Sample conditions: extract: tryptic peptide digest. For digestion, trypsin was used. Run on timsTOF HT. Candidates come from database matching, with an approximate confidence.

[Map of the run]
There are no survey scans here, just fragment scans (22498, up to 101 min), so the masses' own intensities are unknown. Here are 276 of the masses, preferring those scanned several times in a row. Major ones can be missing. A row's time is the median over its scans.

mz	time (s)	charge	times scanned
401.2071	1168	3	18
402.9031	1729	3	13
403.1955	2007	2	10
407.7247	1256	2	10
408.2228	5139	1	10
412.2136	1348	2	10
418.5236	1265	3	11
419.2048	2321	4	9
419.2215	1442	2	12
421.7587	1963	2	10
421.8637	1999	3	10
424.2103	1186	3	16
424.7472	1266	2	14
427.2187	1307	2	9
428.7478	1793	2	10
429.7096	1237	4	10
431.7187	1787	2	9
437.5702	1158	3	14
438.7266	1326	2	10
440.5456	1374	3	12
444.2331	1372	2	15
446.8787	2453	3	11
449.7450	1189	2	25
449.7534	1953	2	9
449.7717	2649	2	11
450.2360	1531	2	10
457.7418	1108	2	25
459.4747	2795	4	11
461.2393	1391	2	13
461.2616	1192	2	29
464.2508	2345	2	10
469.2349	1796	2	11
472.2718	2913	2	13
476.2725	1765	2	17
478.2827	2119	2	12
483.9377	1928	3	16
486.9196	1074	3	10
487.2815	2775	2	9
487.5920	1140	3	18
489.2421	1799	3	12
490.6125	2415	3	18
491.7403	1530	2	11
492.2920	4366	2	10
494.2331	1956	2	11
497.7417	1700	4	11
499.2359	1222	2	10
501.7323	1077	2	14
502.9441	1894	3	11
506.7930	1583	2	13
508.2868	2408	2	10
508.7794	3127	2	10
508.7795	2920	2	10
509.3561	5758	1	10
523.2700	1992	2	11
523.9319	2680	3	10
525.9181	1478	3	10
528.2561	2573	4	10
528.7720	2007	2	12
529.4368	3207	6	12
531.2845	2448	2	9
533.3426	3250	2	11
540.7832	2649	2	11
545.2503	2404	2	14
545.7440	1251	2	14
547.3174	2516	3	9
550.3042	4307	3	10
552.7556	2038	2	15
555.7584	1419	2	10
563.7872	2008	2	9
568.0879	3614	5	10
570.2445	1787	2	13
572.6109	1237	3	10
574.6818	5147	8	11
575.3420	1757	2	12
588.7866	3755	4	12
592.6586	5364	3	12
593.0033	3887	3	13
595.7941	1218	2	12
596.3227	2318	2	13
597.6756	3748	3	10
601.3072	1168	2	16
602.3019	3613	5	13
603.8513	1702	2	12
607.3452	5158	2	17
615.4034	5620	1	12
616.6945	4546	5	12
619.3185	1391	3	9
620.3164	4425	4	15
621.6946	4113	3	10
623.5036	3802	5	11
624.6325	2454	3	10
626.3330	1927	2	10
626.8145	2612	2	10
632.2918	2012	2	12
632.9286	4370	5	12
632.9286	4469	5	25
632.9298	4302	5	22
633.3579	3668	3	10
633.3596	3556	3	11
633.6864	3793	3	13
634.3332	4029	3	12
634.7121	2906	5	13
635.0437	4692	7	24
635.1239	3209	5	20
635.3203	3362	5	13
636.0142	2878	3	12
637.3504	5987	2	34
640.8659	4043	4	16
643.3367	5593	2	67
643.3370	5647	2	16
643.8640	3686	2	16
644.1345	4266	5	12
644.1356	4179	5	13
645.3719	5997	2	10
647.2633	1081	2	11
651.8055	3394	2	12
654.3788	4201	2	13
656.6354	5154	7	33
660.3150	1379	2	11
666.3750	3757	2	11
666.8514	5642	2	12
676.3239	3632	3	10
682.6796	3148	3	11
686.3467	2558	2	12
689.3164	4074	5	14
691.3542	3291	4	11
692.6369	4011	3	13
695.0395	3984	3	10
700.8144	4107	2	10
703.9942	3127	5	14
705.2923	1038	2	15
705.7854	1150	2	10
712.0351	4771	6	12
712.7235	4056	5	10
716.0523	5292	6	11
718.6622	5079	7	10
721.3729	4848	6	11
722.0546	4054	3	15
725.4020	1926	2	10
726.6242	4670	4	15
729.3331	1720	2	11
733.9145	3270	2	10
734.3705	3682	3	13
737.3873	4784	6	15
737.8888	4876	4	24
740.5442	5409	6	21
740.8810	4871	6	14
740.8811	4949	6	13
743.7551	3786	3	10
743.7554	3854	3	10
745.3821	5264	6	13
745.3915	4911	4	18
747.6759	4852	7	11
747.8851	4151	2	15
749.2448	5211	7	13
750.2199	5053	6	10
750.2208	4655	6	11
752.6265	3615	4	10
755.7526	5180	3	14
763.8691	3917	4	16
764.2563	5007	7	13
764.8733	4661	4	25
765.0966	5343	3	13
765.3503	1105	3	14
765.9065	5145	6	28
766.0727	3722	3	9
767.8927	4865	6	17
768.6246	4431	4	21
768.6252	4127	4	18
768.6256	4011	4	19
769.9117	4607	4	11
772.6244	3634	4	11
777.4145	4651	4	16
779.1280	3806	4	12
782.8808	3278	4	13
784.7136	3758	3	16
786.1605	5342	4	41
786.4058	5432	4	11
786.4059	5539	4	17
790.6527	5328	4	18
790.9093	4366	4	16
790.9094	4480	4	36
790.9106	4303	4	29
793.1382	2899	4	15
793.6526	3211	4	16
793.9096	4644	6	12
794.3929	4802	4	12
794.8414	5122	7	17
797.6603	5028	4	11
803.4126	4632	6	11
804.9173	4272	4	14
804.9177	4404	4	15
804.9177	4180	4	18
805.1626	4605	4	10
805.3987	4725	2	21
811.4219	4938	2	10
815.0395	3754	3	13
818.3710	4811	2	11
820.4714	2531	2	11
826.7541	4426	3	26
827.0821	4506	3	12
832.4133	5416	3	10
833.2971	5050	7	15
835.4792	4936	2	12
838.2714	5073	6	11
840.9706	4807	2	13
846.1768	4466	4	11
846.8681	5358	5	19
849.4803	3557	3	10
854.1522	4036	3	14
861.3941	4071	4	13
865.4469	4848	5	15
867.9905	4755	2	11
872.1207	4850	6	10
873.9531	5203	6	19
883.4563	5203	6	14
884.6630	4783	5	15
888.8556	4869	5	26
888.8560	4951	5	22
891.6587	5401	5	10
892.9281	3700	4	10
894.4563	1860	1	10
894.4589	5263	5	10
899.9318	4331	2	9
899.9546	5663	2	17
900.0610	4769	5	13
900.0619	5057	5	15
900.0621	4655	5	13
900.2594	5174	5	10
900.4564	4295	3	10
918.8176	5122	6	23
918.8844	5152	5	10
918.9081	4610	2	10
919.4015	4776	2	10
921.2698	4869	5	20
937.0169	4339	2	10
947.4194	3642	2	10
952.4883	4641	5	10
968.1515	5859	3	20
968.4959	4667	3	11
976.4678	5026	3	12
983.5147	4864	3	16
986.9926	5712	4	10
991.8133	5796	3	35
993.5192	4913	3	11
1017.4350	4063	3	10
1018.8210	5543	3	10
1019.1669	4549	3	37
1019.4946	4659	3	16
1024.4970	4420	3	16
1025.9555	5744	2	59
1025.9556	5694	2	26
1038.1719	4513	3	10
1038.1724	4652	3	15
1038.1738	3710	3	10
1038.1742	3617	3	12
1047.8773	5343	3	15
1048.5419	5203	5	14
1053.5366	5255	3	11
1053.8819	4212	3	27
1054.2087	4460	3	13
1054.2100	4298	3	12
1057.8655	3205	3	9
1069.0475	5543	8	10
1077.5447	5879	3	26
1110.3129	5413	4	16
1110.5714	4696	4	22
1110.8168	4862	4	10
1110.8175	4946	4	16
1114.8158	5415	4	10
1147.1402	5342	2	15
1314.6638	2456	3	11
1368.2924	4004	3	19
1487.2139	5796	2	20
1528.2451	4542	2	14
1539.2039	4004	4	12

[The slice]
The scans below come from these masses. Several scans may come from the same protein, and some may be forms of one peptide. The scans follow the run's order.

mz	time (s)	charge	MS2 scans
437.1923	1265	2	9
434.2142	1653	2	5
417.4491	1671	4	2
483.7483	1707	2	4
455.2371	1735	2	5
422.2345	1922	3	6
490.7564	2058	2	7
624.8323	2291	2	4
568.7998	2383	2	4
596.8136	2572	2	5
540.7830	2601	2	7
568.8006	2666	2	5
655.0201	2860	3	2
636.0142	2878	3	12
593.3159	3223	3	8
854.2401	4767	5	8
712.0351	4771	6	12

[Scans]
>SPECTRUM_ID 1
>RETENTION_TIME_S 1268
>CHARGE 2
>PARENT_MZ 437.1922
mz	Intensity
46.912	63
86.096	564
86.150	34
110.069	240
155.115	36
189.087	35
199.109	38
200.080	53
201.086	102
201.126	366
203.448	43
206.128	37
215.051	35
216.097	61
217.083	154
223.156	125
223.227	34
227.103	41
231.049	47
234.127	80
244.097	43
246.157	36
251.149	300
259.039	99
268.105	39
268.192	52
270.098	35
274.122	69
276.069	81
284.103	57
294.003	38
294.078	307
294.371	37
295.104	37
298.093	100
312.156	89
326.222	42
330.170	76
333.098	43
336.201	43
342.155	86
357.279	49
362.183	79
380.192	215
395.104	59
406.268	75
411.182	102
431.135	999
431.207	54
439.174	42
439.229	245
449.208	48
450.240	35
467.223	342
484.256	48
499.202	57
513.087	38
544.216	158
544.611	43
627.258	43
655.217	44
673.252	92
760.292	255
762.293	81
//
Peak assignments: 294.08 [y2], 431.14 [y3], 544.22 [y4], 673.25 [y5], 760.29 [y6], 201.13 [b2], 330.17 [b3], 276.07 [y2-H2O], 312.16 [b3-H2O], 189.09 [int(SE-CO)], 217.08 [int(SE)], 223.16 [int(LH-CO)], 251.15 [int(LH)], 362.18 [int(ELH-H2O)], 380.19 [int(ELH)], 411.18 [int(LHC(+57.02))], 467.22 [int(SELH)], 86.10 [immonium L/I], 110.07 [immonium H]
Candidates:
1. LSELHC(+57.02)D [high]

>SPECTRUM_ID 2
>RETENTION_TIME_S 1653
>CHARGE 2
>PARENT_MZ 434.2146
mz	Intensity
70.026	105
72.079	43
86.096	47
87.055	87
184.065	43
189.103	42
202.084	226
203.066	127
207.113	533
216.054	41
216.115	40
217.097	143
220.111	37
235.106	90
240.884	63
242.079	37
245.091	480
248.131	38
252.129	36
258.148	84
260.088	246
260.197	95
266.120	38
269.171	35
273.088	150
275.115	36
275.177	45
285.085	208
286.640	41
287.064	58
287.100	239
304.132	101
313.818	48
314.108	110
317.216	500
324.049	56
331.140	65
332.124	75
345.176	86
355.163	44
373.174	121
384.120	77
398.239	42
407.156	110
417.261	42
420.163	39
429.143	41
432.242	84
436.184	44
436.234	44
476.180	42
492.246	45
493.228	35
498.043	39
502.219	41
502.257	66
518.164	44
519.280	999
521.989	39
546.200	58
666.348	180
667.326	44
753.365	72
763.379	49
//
Peak assignments: 260.20 [y2], 317.22 [y3], 432.24 [y4], 519.28 [y5], 666.35 [y6], 753.37 [y7], 202.08 [b2], 436.18 [b4], 502.26 [y5-NH3], 331.14 [b3-H2O], 332.12 [b3-NH3], 87.06 [a1], 242.08 [int(SDG-H2O)], 260.09 [int(SDG)], 373.17 [int(SDGL)], 407.16 [int(FSDG)], 86.10 [immonium L/I]
Candidates:
1. NSFSDGLK [very high]

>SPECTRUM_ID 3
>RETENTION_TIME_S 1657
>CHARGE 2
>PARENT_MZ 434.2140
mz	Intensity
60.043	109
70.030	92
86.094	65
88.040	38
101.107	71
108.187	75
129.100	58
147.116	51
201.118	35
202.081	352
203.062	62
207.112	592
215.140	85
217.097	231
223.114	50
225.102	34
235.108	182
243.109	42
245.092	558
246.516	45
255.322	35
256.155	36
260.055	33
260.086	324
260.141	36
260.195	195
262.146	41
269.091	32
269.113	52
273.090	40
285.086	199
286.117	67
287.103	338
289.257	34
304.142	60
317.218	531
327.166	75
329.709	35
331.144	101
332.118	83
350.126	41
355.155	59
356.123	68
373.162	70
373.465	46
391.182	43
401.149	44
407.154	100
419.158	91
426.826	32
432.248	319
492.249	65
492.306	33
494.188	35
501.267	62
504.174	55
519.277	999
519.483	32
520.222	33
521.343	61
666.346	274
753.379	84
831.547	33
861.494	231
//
The same precursor as scan 2 and at about the same time. The peaks in common include scan 2's b2, y2, y3, y4, y5, y6 and y7.
Peak assignments: 260.20 [y2], 317.22 [y3], 432.25 [y4], 519.28 [y5], 260.14 [y5 2+], 666.35 [y6], 753.38 [y7], 202.08 [b2], 501.27 [y5-H2O], 331.14 [b3-H2O], 332.12 [b3-NH3], 419.16 [b4-NH3], 260.09 [int(SDG)], 407.15 [int(FSDG)], 60.04 [immonium S], 86.09 [immonium L/I], 88.04 [immonium D], 101.11 [immonium K]
Candidates:
1. NSFSDGLK [very high]

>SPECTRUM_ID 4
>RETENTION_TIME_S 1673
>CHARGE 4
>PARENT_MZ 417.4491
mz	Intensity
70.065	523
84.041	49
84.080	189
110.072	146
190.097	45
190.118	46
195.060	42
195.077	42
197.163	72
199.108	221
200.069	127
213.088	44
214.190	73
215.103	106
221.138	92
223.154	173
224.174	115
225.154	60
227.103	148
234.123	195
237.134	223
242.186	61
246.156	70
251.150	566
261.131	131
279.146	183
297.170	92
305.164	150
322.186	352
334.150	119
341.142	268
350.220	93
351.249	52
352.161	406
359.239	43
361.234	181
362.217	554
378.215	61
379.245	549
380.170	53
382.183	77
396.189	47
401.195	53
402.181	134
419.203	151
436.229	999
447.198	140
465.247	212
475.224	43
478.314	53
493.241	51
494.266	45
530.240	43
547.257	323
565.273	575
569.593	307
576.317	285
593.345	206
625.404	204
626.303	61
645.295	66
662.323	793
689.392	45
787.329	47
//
Peak assignments: 322.19 [y2], 436.23 [y3], 565.27 [y4], 662.32 [y5], 419.20 [y3-NH3], 547.26 [y4-H2O], 645.30 [y5-NH3], 380.17 [y6-H2O 2+], 341.14 [int(PEN)], 350.22 [int(LHV)], 352.16 [int(HVD)], 379.25 [int(KLH)], 465.25 [int(LHVD)], 478.31 [int(KLHV)], 70.07 [immonium P], 84.08 [immonium K-NH3], 110.07 [immonium H]
Candidates:
1. HC(+57.02)DKLHVDPENFR [high]

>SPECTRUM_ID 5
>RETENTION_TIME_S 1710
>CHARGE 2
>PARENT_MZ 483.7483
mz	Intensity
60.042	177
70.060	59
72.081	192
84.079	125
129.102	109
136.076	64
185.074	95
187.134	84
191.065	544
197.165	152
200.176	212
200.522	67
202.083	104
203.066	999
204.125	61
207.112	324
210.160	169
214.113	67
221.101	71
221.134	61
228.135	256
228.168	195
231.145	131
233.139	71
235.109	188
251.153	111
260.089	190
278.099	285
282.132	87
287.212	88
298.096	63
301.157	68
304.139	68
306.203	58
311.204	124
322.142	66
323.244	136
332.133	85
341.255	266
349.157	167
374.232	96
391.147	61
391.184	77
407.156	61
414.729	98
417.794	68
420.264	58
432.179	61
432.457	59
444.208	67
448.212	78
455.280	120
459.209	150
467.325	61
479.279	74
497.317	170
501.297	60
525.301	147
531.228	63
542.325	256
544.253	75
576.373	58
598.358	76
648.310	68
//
Peak assignments: 191.07 [y2], 278.10 [y3], 228.17 [b2], 341.26 [b3], 542.33 [b5], 260.09 [y3-H2O], 407.16 [y4-H2O], 210.16 [b2-H2O], 323.24 [b3-H2O], 525.30 [b5-NH3], 200.18 [a2], 72.08 [immonium V], 84.08 [immonium K-NH3]
Candidates:
1. KVLNSFSDG [very high]

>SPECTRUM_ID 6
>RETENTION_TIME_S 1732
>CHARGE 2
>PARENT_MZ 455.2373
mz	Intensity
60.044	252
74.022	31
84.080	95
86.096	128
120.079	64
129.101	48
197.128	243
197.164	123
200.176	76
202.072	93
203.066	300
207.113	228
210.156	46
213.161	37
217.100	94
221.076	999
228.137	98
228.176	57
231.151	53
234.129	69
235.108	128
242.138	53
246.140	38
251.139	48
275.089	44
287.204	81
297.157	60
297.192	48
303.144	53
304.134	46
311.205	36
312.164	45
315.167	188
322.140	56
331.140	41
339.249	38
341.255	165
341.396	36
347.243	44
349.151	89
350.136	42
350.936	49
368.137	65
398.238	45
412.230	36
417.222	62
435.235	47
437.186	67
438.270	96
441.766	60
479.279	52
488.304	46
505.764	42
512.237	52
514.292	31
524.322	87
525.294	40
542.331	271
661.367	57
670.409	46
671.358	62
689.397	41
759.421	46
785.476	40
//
Peak assignments: no assignments
Candidates: none found

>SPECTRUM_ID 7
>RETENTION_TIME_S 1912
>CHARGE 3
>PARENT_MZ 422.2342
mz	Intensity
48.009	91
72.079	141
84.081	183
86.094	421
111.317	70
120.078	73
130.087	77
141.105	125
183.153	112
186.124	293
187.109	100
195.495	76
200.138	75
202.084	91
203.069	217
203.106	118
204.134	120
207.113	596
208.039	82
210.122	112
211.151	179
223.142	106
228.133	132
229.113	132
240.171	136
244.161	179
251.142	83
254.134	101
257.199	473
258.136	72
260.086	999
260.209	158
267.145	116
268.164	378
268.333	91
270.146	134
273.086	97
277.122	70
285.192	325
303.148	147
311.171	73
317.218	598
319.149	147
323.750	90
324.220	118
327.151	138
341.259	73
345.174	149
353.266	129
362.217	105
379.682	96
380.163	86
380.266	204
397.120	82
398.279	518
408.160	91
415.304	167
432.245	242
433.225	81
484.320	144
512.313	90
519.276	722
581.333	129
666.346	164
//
Against scan 2, this peptide measures about 397.27 Da heavier. Shared peaks include scan 2's y3, y4, y5 and y6.
Peak assignments: 317.22 [y3], 432.25 [y4], 519.28 [y5], 666.35 [y6], 186.12 [b1], 285.19 [b2], 398.28 [b3], 512.31 [b4], 130.09 [y1-NH3], 268.16 [b2-NH3], 380.27 [b3-H2O], 581.33 [b5-H2O], 257.20 [a2], 484.32 [a4], 200.14 [int(LN-CO)], 202.08 [int(NS)], 228.13 [int(LN)], 260.09 [int(SDG)], 72.08 [immonium V], 84.08 [immonium K-NH3], 86.09 [immonium L/I], 120.08 [immonium F]
Candidates:
1. (+57.02)-KVLNSFSDGLK [low]
2. K(+57.02)VLNSFSDGLK [very low]

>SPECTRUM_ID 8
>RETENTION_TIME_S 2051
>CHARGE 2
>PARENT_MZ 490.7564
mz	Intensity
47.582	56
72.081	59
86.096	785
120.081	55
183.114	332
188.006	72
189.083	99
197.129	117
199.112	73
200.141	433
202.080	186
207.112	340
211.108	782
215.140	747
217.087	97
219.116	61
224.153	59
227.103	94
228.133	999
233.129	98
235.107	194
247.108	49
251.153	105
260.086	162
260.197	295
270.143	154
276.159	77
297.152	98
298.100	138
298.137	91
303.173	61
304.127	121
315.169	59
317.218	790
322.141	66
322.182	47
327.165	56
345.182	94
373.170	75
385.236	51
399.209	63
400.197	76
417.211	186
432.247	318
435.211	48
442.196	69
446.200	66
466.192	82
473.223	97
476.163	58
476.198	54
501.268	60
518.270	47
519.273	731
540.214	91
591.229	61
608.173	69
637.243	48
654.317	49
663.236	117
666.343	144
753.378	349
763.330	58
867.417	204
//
Compared with scan 2, this peptide measures about 113.08 Da heavier. Shared peaks include scan 2's y2, y3, y4, y5, y6 and y7. Moved by the same mass: scan 2's b2 to 315.17 (b3 here).
Peak assignments: 260.20 [y2], 317.22 [y3], 432.25 [y4], 519.27 [y5], 666.34 [y6], 753.38 [y7], 867.42 [y8], 228.13 [b2], 315.17 [b3], 501.27 [y5-H2O], 211.11 [b2-NH3], 297.15 [b3-H2O], 298.14 [b3-NH3], 200.14 [a2], 207.11 [int(SF-CO)], 235.11 [int(SF)], 260.09 [int(SDG)], 304.13 [int(SFS-H2O)], 322.14 [int(SFS)], 373.17 [int(SDGL)], 86.10 [immonium L/I], 120.08 [immonium F]
Candidates:
1. LNSFSDGLK [very high]

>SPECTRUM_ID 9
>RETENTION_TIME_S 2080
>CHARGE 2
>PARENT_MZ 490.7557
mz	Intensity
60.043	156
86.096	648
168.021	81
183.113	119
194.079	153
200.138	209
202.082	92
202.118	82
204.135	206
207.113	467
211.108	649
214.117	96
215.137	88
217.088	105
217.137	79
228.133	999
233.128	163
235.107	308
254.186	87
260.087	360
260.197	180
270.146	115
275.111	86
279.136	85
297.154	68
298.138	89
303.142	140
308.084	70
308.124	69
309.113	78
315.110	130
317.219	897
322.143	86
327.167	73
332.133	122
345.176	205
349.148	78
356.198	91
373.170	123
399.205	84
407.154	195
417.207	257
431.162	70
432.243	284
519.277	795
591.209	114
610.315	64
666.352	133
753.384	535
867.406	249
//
Same precursor as scan 8 and at about the same time. Recurring here: scan 8's b2, y2, y3, y4, y5, y6, y7 and y8.
Peak assignments: 260.20 [y2], 317.22 [y3], 432.24 [y4], 519.28 [y5], 666.35 [y6], 753.38 [y7], 867.41 [y8], 228.13 [b2], 211.11 [b2-NH3], 297.15 [b3-H2O], 298.14 [b3-NH3], 200.14 [a2], 202.08 [int(NS)], 207.11 [int(SF-CO)], 235.11 [int(SF)], 260.09 [int(SDG)], 349.15 [int(NSF)], 373.17 [int(SDGL)], 407.15 [int(FSDG)], 60.04 [immonium S], 86.10 [immonium L/I]
Candidates:
1. LNSFSDGLK [very high]

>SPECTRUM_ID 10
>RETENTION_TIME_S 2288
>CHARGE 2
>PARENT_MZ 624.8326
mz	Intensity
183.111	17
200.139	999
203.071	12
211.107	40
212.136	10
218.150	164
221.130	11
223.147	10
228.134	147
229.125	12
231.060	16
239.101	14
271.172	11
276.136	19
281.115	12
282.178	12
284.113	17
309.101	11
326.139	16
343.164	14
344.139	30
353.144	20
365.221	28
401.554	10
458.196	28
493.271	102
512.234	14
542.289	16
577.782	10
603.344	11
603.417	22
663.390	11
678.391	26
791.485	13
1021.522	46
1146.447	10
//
Peak assignments: 218.15 [y2], 365.22 [y3], 493.27 [y5], 678.39 [y6], 791.49 [y7], 1021.52 [y9], 228.13 [b2], 343.16 [b3], 458.20 [b4], 211.11 [b2-NH3], 326.14 [b3-NH3], 200.14 [a2], 231.06 [int(DD)], 276.14 [int(GAF)]
Candidates:
1. NIDDLK(+57.02)GAFAK [moderate]

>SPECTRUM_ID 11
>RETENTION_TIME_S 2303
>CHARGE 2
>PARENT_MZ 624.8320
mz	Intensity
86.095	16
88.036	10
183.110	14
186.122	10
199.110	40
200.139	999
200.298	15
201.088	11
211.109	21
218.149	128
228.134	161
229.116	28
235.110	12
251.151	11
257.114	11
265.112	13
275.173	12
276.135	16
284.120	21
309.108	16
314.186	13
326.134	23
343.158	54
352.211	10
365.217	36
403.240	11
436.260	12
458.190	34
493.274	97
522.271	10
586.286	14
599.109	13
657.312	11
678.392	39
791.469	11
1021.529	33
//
Peak assignments: 218.15 [y2], 365.22 [y3], 436.26 [y4], 493.27 [y5], 678.39 [y6], 791.47 [y7], 1021.53 [y9], 228.13 [b2], 343.16 [b3], 458.19 [b4], 211.11 [b2-NH3], 326.13 [b3-NH3], 200.14 [a2], 229.12 [int(ID)], 276.14 [int(GAF)], 86.10 [immonium L/I]
Candidates:
1. NIDDLK(+57.02)GAFAK [high]

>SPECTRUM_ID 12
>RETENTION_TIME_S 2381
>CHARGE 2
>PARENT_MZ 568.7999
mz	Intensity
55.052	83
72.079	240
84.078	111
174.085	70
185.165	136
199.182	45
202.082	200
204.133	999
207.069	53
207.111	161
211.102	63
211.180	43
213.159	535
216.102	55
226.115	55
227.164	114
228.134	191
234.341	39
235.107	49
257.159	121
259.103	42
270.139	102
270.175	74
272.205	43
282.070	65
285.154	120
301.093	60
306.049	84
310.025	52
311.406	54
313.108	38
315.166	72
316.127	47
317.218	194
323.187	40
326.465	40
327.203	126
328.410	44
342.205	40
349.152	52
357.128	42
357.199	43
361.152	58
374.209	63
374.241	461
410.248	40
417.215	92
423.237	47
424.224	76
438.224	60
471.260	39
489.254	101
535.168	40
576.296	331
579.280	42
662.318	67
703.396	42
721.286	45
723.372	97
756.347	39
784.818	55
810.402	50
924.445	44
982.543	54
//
Peak assignments: no assignments
Candidates: no confident match

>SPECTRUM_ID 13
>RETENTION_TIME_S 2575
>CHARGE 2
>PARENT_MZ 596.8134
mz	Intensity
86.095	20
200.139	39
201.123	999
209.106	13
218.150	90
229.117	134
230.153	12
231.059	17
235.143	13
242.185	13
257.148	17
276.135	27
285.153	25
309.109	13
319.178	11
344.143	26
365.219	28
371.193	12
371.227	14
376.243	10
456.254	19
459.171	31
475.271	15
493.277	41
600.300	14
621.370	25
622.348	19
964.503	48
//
Compared with scan 11, the neutral mass is about 56.04 Da lighter. Shared peaks include that scan's y2, y3 and y5.
Peak assignments: 218.15 [y2], 365.22 [y3], 493.28 [y5], 621.37 [y6], 964.50 [y9], 229.12 [b2], 344.14 [b3], 459.17 [b4], 200.14 [y2-H2O], 201.12 [a2], 231.06 [int(DD)], 242.19 [int(LK)], 276.14 [int(GAF)], 86.10 [immonium L/I]
Candidates:
1. N(+0.98)IDDLKGAFAK [very high]

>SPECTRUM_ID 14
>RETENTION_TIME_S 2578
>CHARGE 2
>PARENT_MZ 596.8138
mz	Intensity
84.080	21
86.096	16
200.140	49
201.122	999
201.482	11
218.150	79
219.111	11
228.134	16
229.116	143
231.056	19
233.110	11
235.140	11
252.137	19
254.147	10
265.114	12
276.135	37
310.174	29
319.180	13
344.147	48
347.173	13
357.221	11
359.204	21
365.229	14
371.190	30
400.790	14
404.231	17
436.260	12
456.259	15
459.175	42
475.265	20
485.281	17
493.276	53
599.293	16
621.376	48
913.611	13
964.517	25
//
Same precursor as scan 13 and at about the same time. Shared peaks include scan 13's b2, b3, b4, y2, y5, y6 and y9.
Peak assignments: 218.15 [y2], 436.26 [y4], 493.28 [y5], 621.38 [y6], 964.52 [y9], 229.12 [b2], 344.15 [b3], 459.18 [b4], 200.14 [y2-H2O], 201.12 [a2], 276.14 [int(GAF)], 347.17 [int(GAFA)], 404.23 [int(KGAF)], 84.08 [immonium K-NH3], 86.10 [immonium L/I]
Candidates:
1. N(+0.98)IDDLKGAFAK [very high]

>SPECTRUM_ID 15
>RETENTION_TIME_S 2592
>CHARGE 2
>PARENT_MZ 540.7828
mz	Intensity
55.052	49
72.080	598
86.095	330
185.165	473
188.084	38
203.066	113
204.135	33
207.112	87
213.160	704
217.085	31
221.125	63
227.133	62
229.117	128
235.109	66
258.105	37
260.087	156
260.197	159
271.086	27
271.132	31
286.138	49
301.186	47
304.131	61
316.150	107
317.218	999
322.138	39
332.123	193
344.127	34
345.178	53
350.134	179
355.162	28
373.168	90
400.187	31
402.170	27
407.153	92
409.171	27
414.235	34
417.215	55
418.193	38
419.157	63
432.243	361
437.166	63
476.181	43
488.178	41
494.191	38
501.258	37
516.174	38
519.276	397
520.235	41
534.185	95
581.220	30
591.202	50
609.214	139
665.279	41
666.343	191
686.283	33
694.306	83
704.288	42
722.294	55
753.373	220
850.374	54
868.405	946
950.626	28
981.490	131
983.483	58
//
Against scan 8, the neutral mass is about 100.05 Da heavier. The peaks in common include that scan's y2, y3, y4, y5, y6 and y7.
Peak assignments: 260.20 [y2], 317.22 [y3], 432.24 [y4], 519.28 [y5], 666.34 [y6], 753.37 [y7], 868.41 [y8], 981.49 [y9], 213.16 [b2], 414.24 [y4-H2O], 185.17 [a2], 203.07 [int(N(+0.98)S)], 207.11 [int(SF-CO)], 229.12 [int(LN(+0.98))], 235.11 [int(SF)], 260.09 [int(SDG)], 286.14 [int(DGL)], 304.13 [int(SFS-H2O)], 316.15 [int(LN(+0.98)S)], 322.14 [int(SFS)], 332.12 [int(N(+0.98)SF-H2O)], 350.13 [int(N(+0.98)SF)], 373.17 [int(SDGL)], 407.15 [int(FSDG)], 437.17 [int(N(+0.98)SFS)], 72.08 [immonium V], 86.10 [immonium L/I]
Candidates:
1. VLN(+0.98)SFSDGLK [very high]

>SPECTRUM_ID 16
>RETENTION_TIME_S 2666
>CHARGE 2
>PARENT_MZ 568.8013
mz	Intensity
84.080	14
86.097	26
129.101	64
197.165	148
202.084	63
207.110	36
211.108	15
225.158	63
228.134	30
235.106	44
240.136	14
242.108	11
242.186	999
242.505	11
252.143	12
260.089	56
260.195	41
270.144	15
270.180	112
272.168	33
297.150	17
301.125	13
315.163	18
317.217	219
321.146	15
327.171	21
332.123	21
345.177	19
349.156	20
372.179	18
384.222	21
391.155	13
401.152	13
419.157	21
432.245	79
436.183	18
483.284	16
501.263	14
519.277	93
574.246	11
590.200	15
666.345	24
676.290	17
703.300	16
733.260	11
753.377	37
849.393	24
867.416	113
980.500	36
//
Compared with scan 15, the neutral mass is about 56.04 Da heavier. The peaks in common include scan 15's y2, y3, y4, y5, y6 and y7.
Peak assignments: 260.20 [y2], 317.22 [y3], 432.25 [y4], 519.28 [y5], 666.35 [y6], 753.38 [y7], 867.42 [y8], 980.50 [y9], 270.18 [b2], 384.22 [b3], 501.26 [y5-H2O], 129.10 [a1], 242.19 [a2], 207.11 [int(SF-CO)], 228.13 [int(LN)], 235.11 [int(SF)], 260.09 [int(SDG)], 315.16 [int(LNS)], 436.18 [int(NSFS)], 84.08 [immonium K-NH3], 86.10 [immonium L/I]
Candidates:
1. (+57.02)-VLNSFSDGLK [high]

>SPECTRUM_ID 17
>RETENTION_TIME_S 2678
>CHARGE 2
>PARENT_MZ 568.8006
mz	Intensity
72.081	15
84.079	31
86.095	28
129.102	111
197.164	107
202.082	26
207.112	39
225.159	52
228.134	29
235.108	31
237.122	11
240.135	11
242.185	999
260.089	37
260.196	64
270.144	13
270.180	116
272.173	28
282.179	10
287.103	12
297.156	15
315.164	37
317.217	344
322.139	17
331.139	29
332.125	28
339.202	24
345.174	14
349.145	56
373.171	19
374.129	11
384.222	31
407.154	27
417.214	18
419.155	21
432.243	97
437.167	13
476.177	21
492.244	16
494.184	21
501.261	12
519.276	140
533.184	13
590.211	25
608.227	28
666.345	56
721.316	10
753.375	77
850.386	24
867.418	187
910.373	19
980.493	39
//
Same precursor as scan 16 and at about the same time. The peaks in common include scan 16's y2, y3, y4, y5, y6, y7, y8 and y9.
Peak assignments: 260.20 [y2], 317.22 [y3], 432.24 [y4], 519.28 [y5], 666.35 [y6], 753.38 [y7], 867.42 [y8], 980.49 [y9], 270.18 [b2], 384.22 [b3], 501.26 [y5-H2O], 850.39 [y8-NH3], 129.10 [a1], 242.19 [a2], 202.08 [int(NS)], 207.11 [int(SF-CO)], 228.13 [int(LN)], 235.11 [int(SF)], 260.09 [int(SDG)], 297.16 [int(LNS-H2O)], 315.16 [int(LNS)], 322.14 [int(SFS)], 373.17 [int(SDGL)], 407.15 [int(FSDG)], 437.17 [int(SFSD)], 72.08 [immonium V], 84.08 [immonium K-NH3], 86.10 [immonium L/I]
Candidates:
1. (+57.02)-VLNSFSDGLK [high]

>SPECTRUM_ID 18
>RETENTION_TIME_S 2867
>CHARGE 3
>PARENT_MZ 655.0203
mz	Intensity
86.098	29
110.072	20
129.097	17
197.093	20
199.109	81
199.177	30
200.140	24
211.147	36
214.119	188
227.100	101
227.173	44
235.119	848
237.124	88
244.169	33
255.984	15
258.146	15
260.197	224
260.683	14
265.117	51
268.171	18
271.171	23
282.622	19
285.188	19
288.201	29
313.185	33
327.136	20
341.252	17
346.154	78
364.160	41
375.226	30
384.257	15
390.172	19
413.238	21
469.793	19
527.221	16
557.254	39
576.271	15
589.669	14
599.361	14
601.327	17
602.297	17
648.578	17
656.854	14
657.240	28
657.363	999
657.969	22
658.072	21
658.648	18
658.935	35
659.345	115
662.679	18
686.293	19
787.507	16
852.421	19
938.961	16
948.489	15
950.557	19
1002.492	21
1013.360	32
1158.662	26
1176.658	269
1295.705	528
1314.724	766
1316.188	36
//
Peak assignments: no assignments
Candidates: not identified

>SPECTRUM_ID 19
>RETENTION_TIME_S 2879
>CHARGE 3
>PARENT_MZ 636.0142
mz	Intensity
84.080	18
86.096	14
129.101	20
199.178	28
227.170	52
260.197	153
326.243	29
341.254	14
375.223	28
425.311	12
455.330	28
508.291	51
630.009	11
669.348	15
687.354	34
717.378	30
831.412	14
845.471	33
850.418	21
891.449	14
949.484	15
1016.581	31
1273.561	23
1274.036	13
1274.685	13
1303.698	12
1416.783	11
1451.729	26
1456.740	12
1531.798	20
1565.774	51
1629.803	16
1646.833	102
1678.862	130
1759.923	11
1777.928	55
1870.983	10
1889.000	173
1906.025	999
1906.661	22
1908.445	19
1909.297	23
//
Peak assignments: 260.20 [y2], 375.22 [y3], 717.38 [y6], 845.47 [y7], 508.29 [y9 2+], 1451.73 [y13], 1565.77 [y14], 1678.86 [y15], 1777.93 [y16], 341.25 [b3], 891.45 [b8], 1303.70 [b12], 1416.78 [b13], 1531.80 [b14], 1646.83 [b15], 1759.92 [b16], 129.10 [y1-H2O], 1629.80 [b15-NH3], 630.01 [p-H2O 3+], 1906.03 [p], 84.08 [immonium K-NH3], 86.10 [immonium L/I]
Candidates:
1. KVLNSFSDGLKNIDDLK [very high]

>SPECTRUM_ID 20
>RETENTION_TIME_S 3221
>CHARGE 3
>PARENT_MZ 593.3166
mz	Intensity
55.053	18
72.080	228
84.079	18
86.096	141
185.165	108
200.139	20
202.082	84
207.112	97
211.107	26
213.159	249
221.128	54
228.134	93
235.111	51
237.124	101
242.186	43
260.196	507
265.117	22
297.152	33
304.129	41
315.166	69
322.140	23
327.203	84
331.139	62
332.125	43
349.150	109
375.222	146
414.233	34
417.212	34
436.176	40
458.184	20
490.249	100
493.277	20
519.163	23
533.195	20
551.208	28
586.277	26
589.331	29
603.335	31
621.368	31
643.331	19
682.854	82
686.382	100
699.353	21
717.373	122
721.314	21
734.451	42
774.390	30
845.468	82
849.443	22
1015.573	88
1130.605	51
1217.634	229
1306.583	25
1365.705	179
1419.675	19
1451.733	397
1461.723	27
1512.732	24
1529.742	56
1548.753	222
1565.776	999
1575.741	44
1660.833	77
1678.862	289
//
Against scan 19, the neutral mass is about 128.09 Da lighter. Shared peaks include scan 19's y2, y3, y6, y7, y13, y14 and y15. Shifted by that mass: that scan's b3 to 213.16 (b2 here).
Peak assignments: 260.20 [y2], 375.22 [y3], 490.25 [y4], 603.34 [y5], 717.37 [y6], 845.47 [y7], 1015.57 [y9], 1130.61 [y10], 1217.63 [y11], 682.85 [y12 2+], 1451.73 [y13], 1565.78 [y14], 1678.86 [y15], 213.16 [b2], 327.20 [b3], 414.23 [b4], 242.19 [y2-H2O], 1548.75 [y14-NH3], 774.39 [y14-H2O 2+], 185.17 [a2], 200.14 [int(LN-CO)], 202.08 [int(NS)], 228.13 [int(LN)], 304.13 [int(SFS-H2O)], 315.17 [int(LNS)], 322.14 [int(SFS)], 331.14 [int(NSF-H2O)], 349.15 [int(NSF)], 458.18 [int(NIDD)], 72.08 [immonium V], 84.08 [immonium K-NH3], 86.10 [immonium L/I]
Candidates:
1. VLNSFSDGLKNIDDLK [very high]

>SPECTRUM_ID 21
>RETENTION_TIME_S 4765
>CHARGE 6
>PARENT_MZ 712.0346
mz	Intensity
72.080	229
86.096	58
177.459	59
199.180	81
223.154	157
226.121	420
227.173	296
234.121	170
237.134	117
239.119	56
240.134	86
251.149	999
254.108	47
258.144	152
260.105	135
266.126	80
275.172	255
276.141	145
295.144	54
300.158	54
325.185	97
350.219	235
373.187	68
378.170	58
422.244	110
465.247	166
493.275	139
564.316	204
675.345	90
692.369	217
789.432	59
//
Peak assignments: 275.17 [y2], 422.24 [y3], 493.28 [y4], 564.32 [y5], 692.37 [y6], 251.15 [b2], 350.22 [b3], 465.25 [b4], 258.14 [y2-NH3], 675.35 [y6-NH3], 223.15 [a2], 226.12 [int(PQ)], 237.13 [int(HV)], 260.11 [int(VC(+57.02))], 325.19 [int(PQV)], 72.08 [immonium V], 86.10 [immonium L/I]
Candidates:
1. LHVDPENFRLLGNVLVC(+57.02)VLAHHFGHDFNPQVQAAFQK [low]

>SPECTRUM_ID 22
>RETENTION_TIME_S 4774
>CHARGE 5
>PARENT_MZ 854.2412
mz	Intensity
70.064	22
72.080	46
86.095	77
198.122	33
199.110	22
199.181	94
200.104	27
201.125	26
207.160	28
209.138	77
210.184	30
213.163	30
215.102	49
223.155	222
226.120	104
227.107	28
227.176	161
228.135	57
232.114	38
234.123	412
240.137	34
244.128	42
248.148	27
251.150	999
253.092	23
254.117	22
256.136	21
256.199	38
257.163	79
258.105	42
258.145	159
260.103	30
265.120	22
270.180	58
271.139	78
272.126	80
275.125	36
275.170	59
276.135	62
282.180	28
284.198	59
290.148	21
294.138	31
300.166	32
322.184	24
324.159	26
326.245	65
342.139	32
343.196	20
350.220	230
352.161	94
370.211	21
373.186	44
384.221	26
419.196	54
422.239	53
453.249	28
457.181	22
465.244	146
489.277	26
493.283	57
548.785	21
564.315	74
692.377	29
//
Peak assignments: 275.17 [y2], 422.24 [y3], 493.28 [y4], 564.32 [y5], 692.38 [y6], 251.15 [b2], 350.22 [b3], 465.24 [b4], 257.16 [y2-H2O], 258.15 [y2-NH3], 223.16 [a2], 198.12 [int(PQ-CO)], 199.18 [int(LL-CO)], 200.10 [int(QA)], 215.10 [int(VD)], 226.12 [int(PQ)], 227.18 [int(LL)], 228.14 [int(QV)], 253.09 [int(HD)], 271.14 [int(GNV)], 275.13 [int(HH)], 276.14 [int(FQ)], 284.20 [int(LLG)], 290.15 [int(AAF)], 352.16 [int(HVD)], 370.21 [int(VQAA)], 453.25 [int(PQVQ)], 457.18 [int(FGHD)], 70.06 [immonium P], 72.08 [immonium V], 86.10 [immonium L/I]
Candidates:
1. LHVDPENFRLLGNVLVC(+57.02)VLAHHFGHDFNPQVQAAFQK [low]

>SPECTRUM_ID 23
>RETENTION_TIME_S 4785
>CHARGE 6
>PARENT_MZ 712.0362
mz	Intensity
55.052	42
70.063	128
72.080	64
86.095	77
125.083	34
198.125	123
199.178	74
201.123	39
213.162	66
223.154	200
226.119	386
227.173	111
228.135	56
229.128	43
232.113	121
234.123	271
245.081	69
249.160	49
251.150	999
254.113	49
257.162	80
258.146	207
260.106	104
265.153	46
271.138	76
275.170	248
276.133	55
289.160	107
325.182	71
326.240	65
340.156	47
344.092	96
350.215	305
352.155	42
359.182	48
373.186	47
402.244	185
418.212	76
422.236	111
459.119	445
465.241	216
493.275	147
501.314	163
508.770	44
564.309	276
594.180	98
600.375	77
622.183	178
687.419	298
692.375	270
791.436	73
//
Peak assignments: 275.17 [y2], 422.24 [y3], 493.28 [y4], 564.31 [y5], 692.38 [y6], 791.44 [y7], 508.77 [y9 2+], 251.15 [b2], 350.22 [b3], 465.24 [b4], 258.15 [y2-NH3], 223.15 [a2], 199.18 [int(LL-CO)], 226.12 [int(PQ)], 227.17 [int(LL)], 260.11 [int(VC(+57.02))], 271.14 [int(GNV)], 276.13 [int(FQ)], 325.18 [int(PQV)], 340.16 [int(NPQ)], 373.19 [int(LVC(+57.02))], 70.06 [immonium P], 72.08 [immonium V], 86.10 [immonium L/I]
Candidates:
1. LHVDPENFRLLGNVLVC(+57.02)VLAHHFGHDFNPQVQAAFQK [high]

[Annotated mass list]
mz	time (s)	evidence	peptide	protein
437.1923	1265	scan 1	LSELHC(+57.02)D	HBB (or a close relative)
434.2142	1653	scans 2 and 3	NSFSDGLK	HBB (or a close relative)
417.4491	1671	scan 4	HC(+57.02)DKLHVDPENFR	HBB (or a close relative)
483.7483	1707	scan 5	KVLNSFSDG	HBB (or a close relative)
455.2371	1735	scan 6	unlabelled	-
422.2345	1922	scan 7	(+57.02)-KVLNSFSDGLK (site uncertain)	HBB (or a close relative)
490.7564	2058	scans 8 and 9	LNSFSDGLK	HBB (or a close relative)
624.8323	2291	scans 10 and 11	NIDDLK(+57.02)GAFAK	HBB (or a close relative)
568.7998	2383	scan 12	unlabelled	-
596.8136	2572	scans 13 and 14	N(+0.98)IDDLKGAFAK	HBB (or a close relative)
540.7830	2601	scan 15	VLN(+0.98)SFSDGLK	HBB (or a close relative)
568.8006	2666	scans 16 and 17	(+57.02)-VLNSFSDGLK	HBB (or a close relative)
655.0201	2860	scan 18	unlabelled	-
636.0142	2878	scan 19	KVLNSFSDGLKNIDDLK	HBB (or a close relative)
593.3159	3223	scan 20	VLNSFSDGLKNIDDLK	HBB (or a close relative)
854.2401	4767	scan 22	LHVDPENFRLLGNVLVC(+57.02)VLAHHFGHDFNPQVQAAFQK (uncertain)	HBB (or a close relative), if the peptide is right
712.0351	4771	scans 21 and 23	LHVDPENFRLLGNVLVC(+57.02)VLAHHFGHDFNPQVQAAFQK	HBB (or a close relative)

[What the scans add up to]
- Scans 1, 2, 3, 4, 5, 7, 8, 9, 11, 13, 14, 15, 16, 17, 19, 20 and 23: 11 peptides of Hemoglobin subunit beta-A/B (HBB, P07412). These scans cover residues 66-132 of its 146 residues. 2 of the peptides could also come from a close relative. Scans 10, 21 and 22 may belong here too.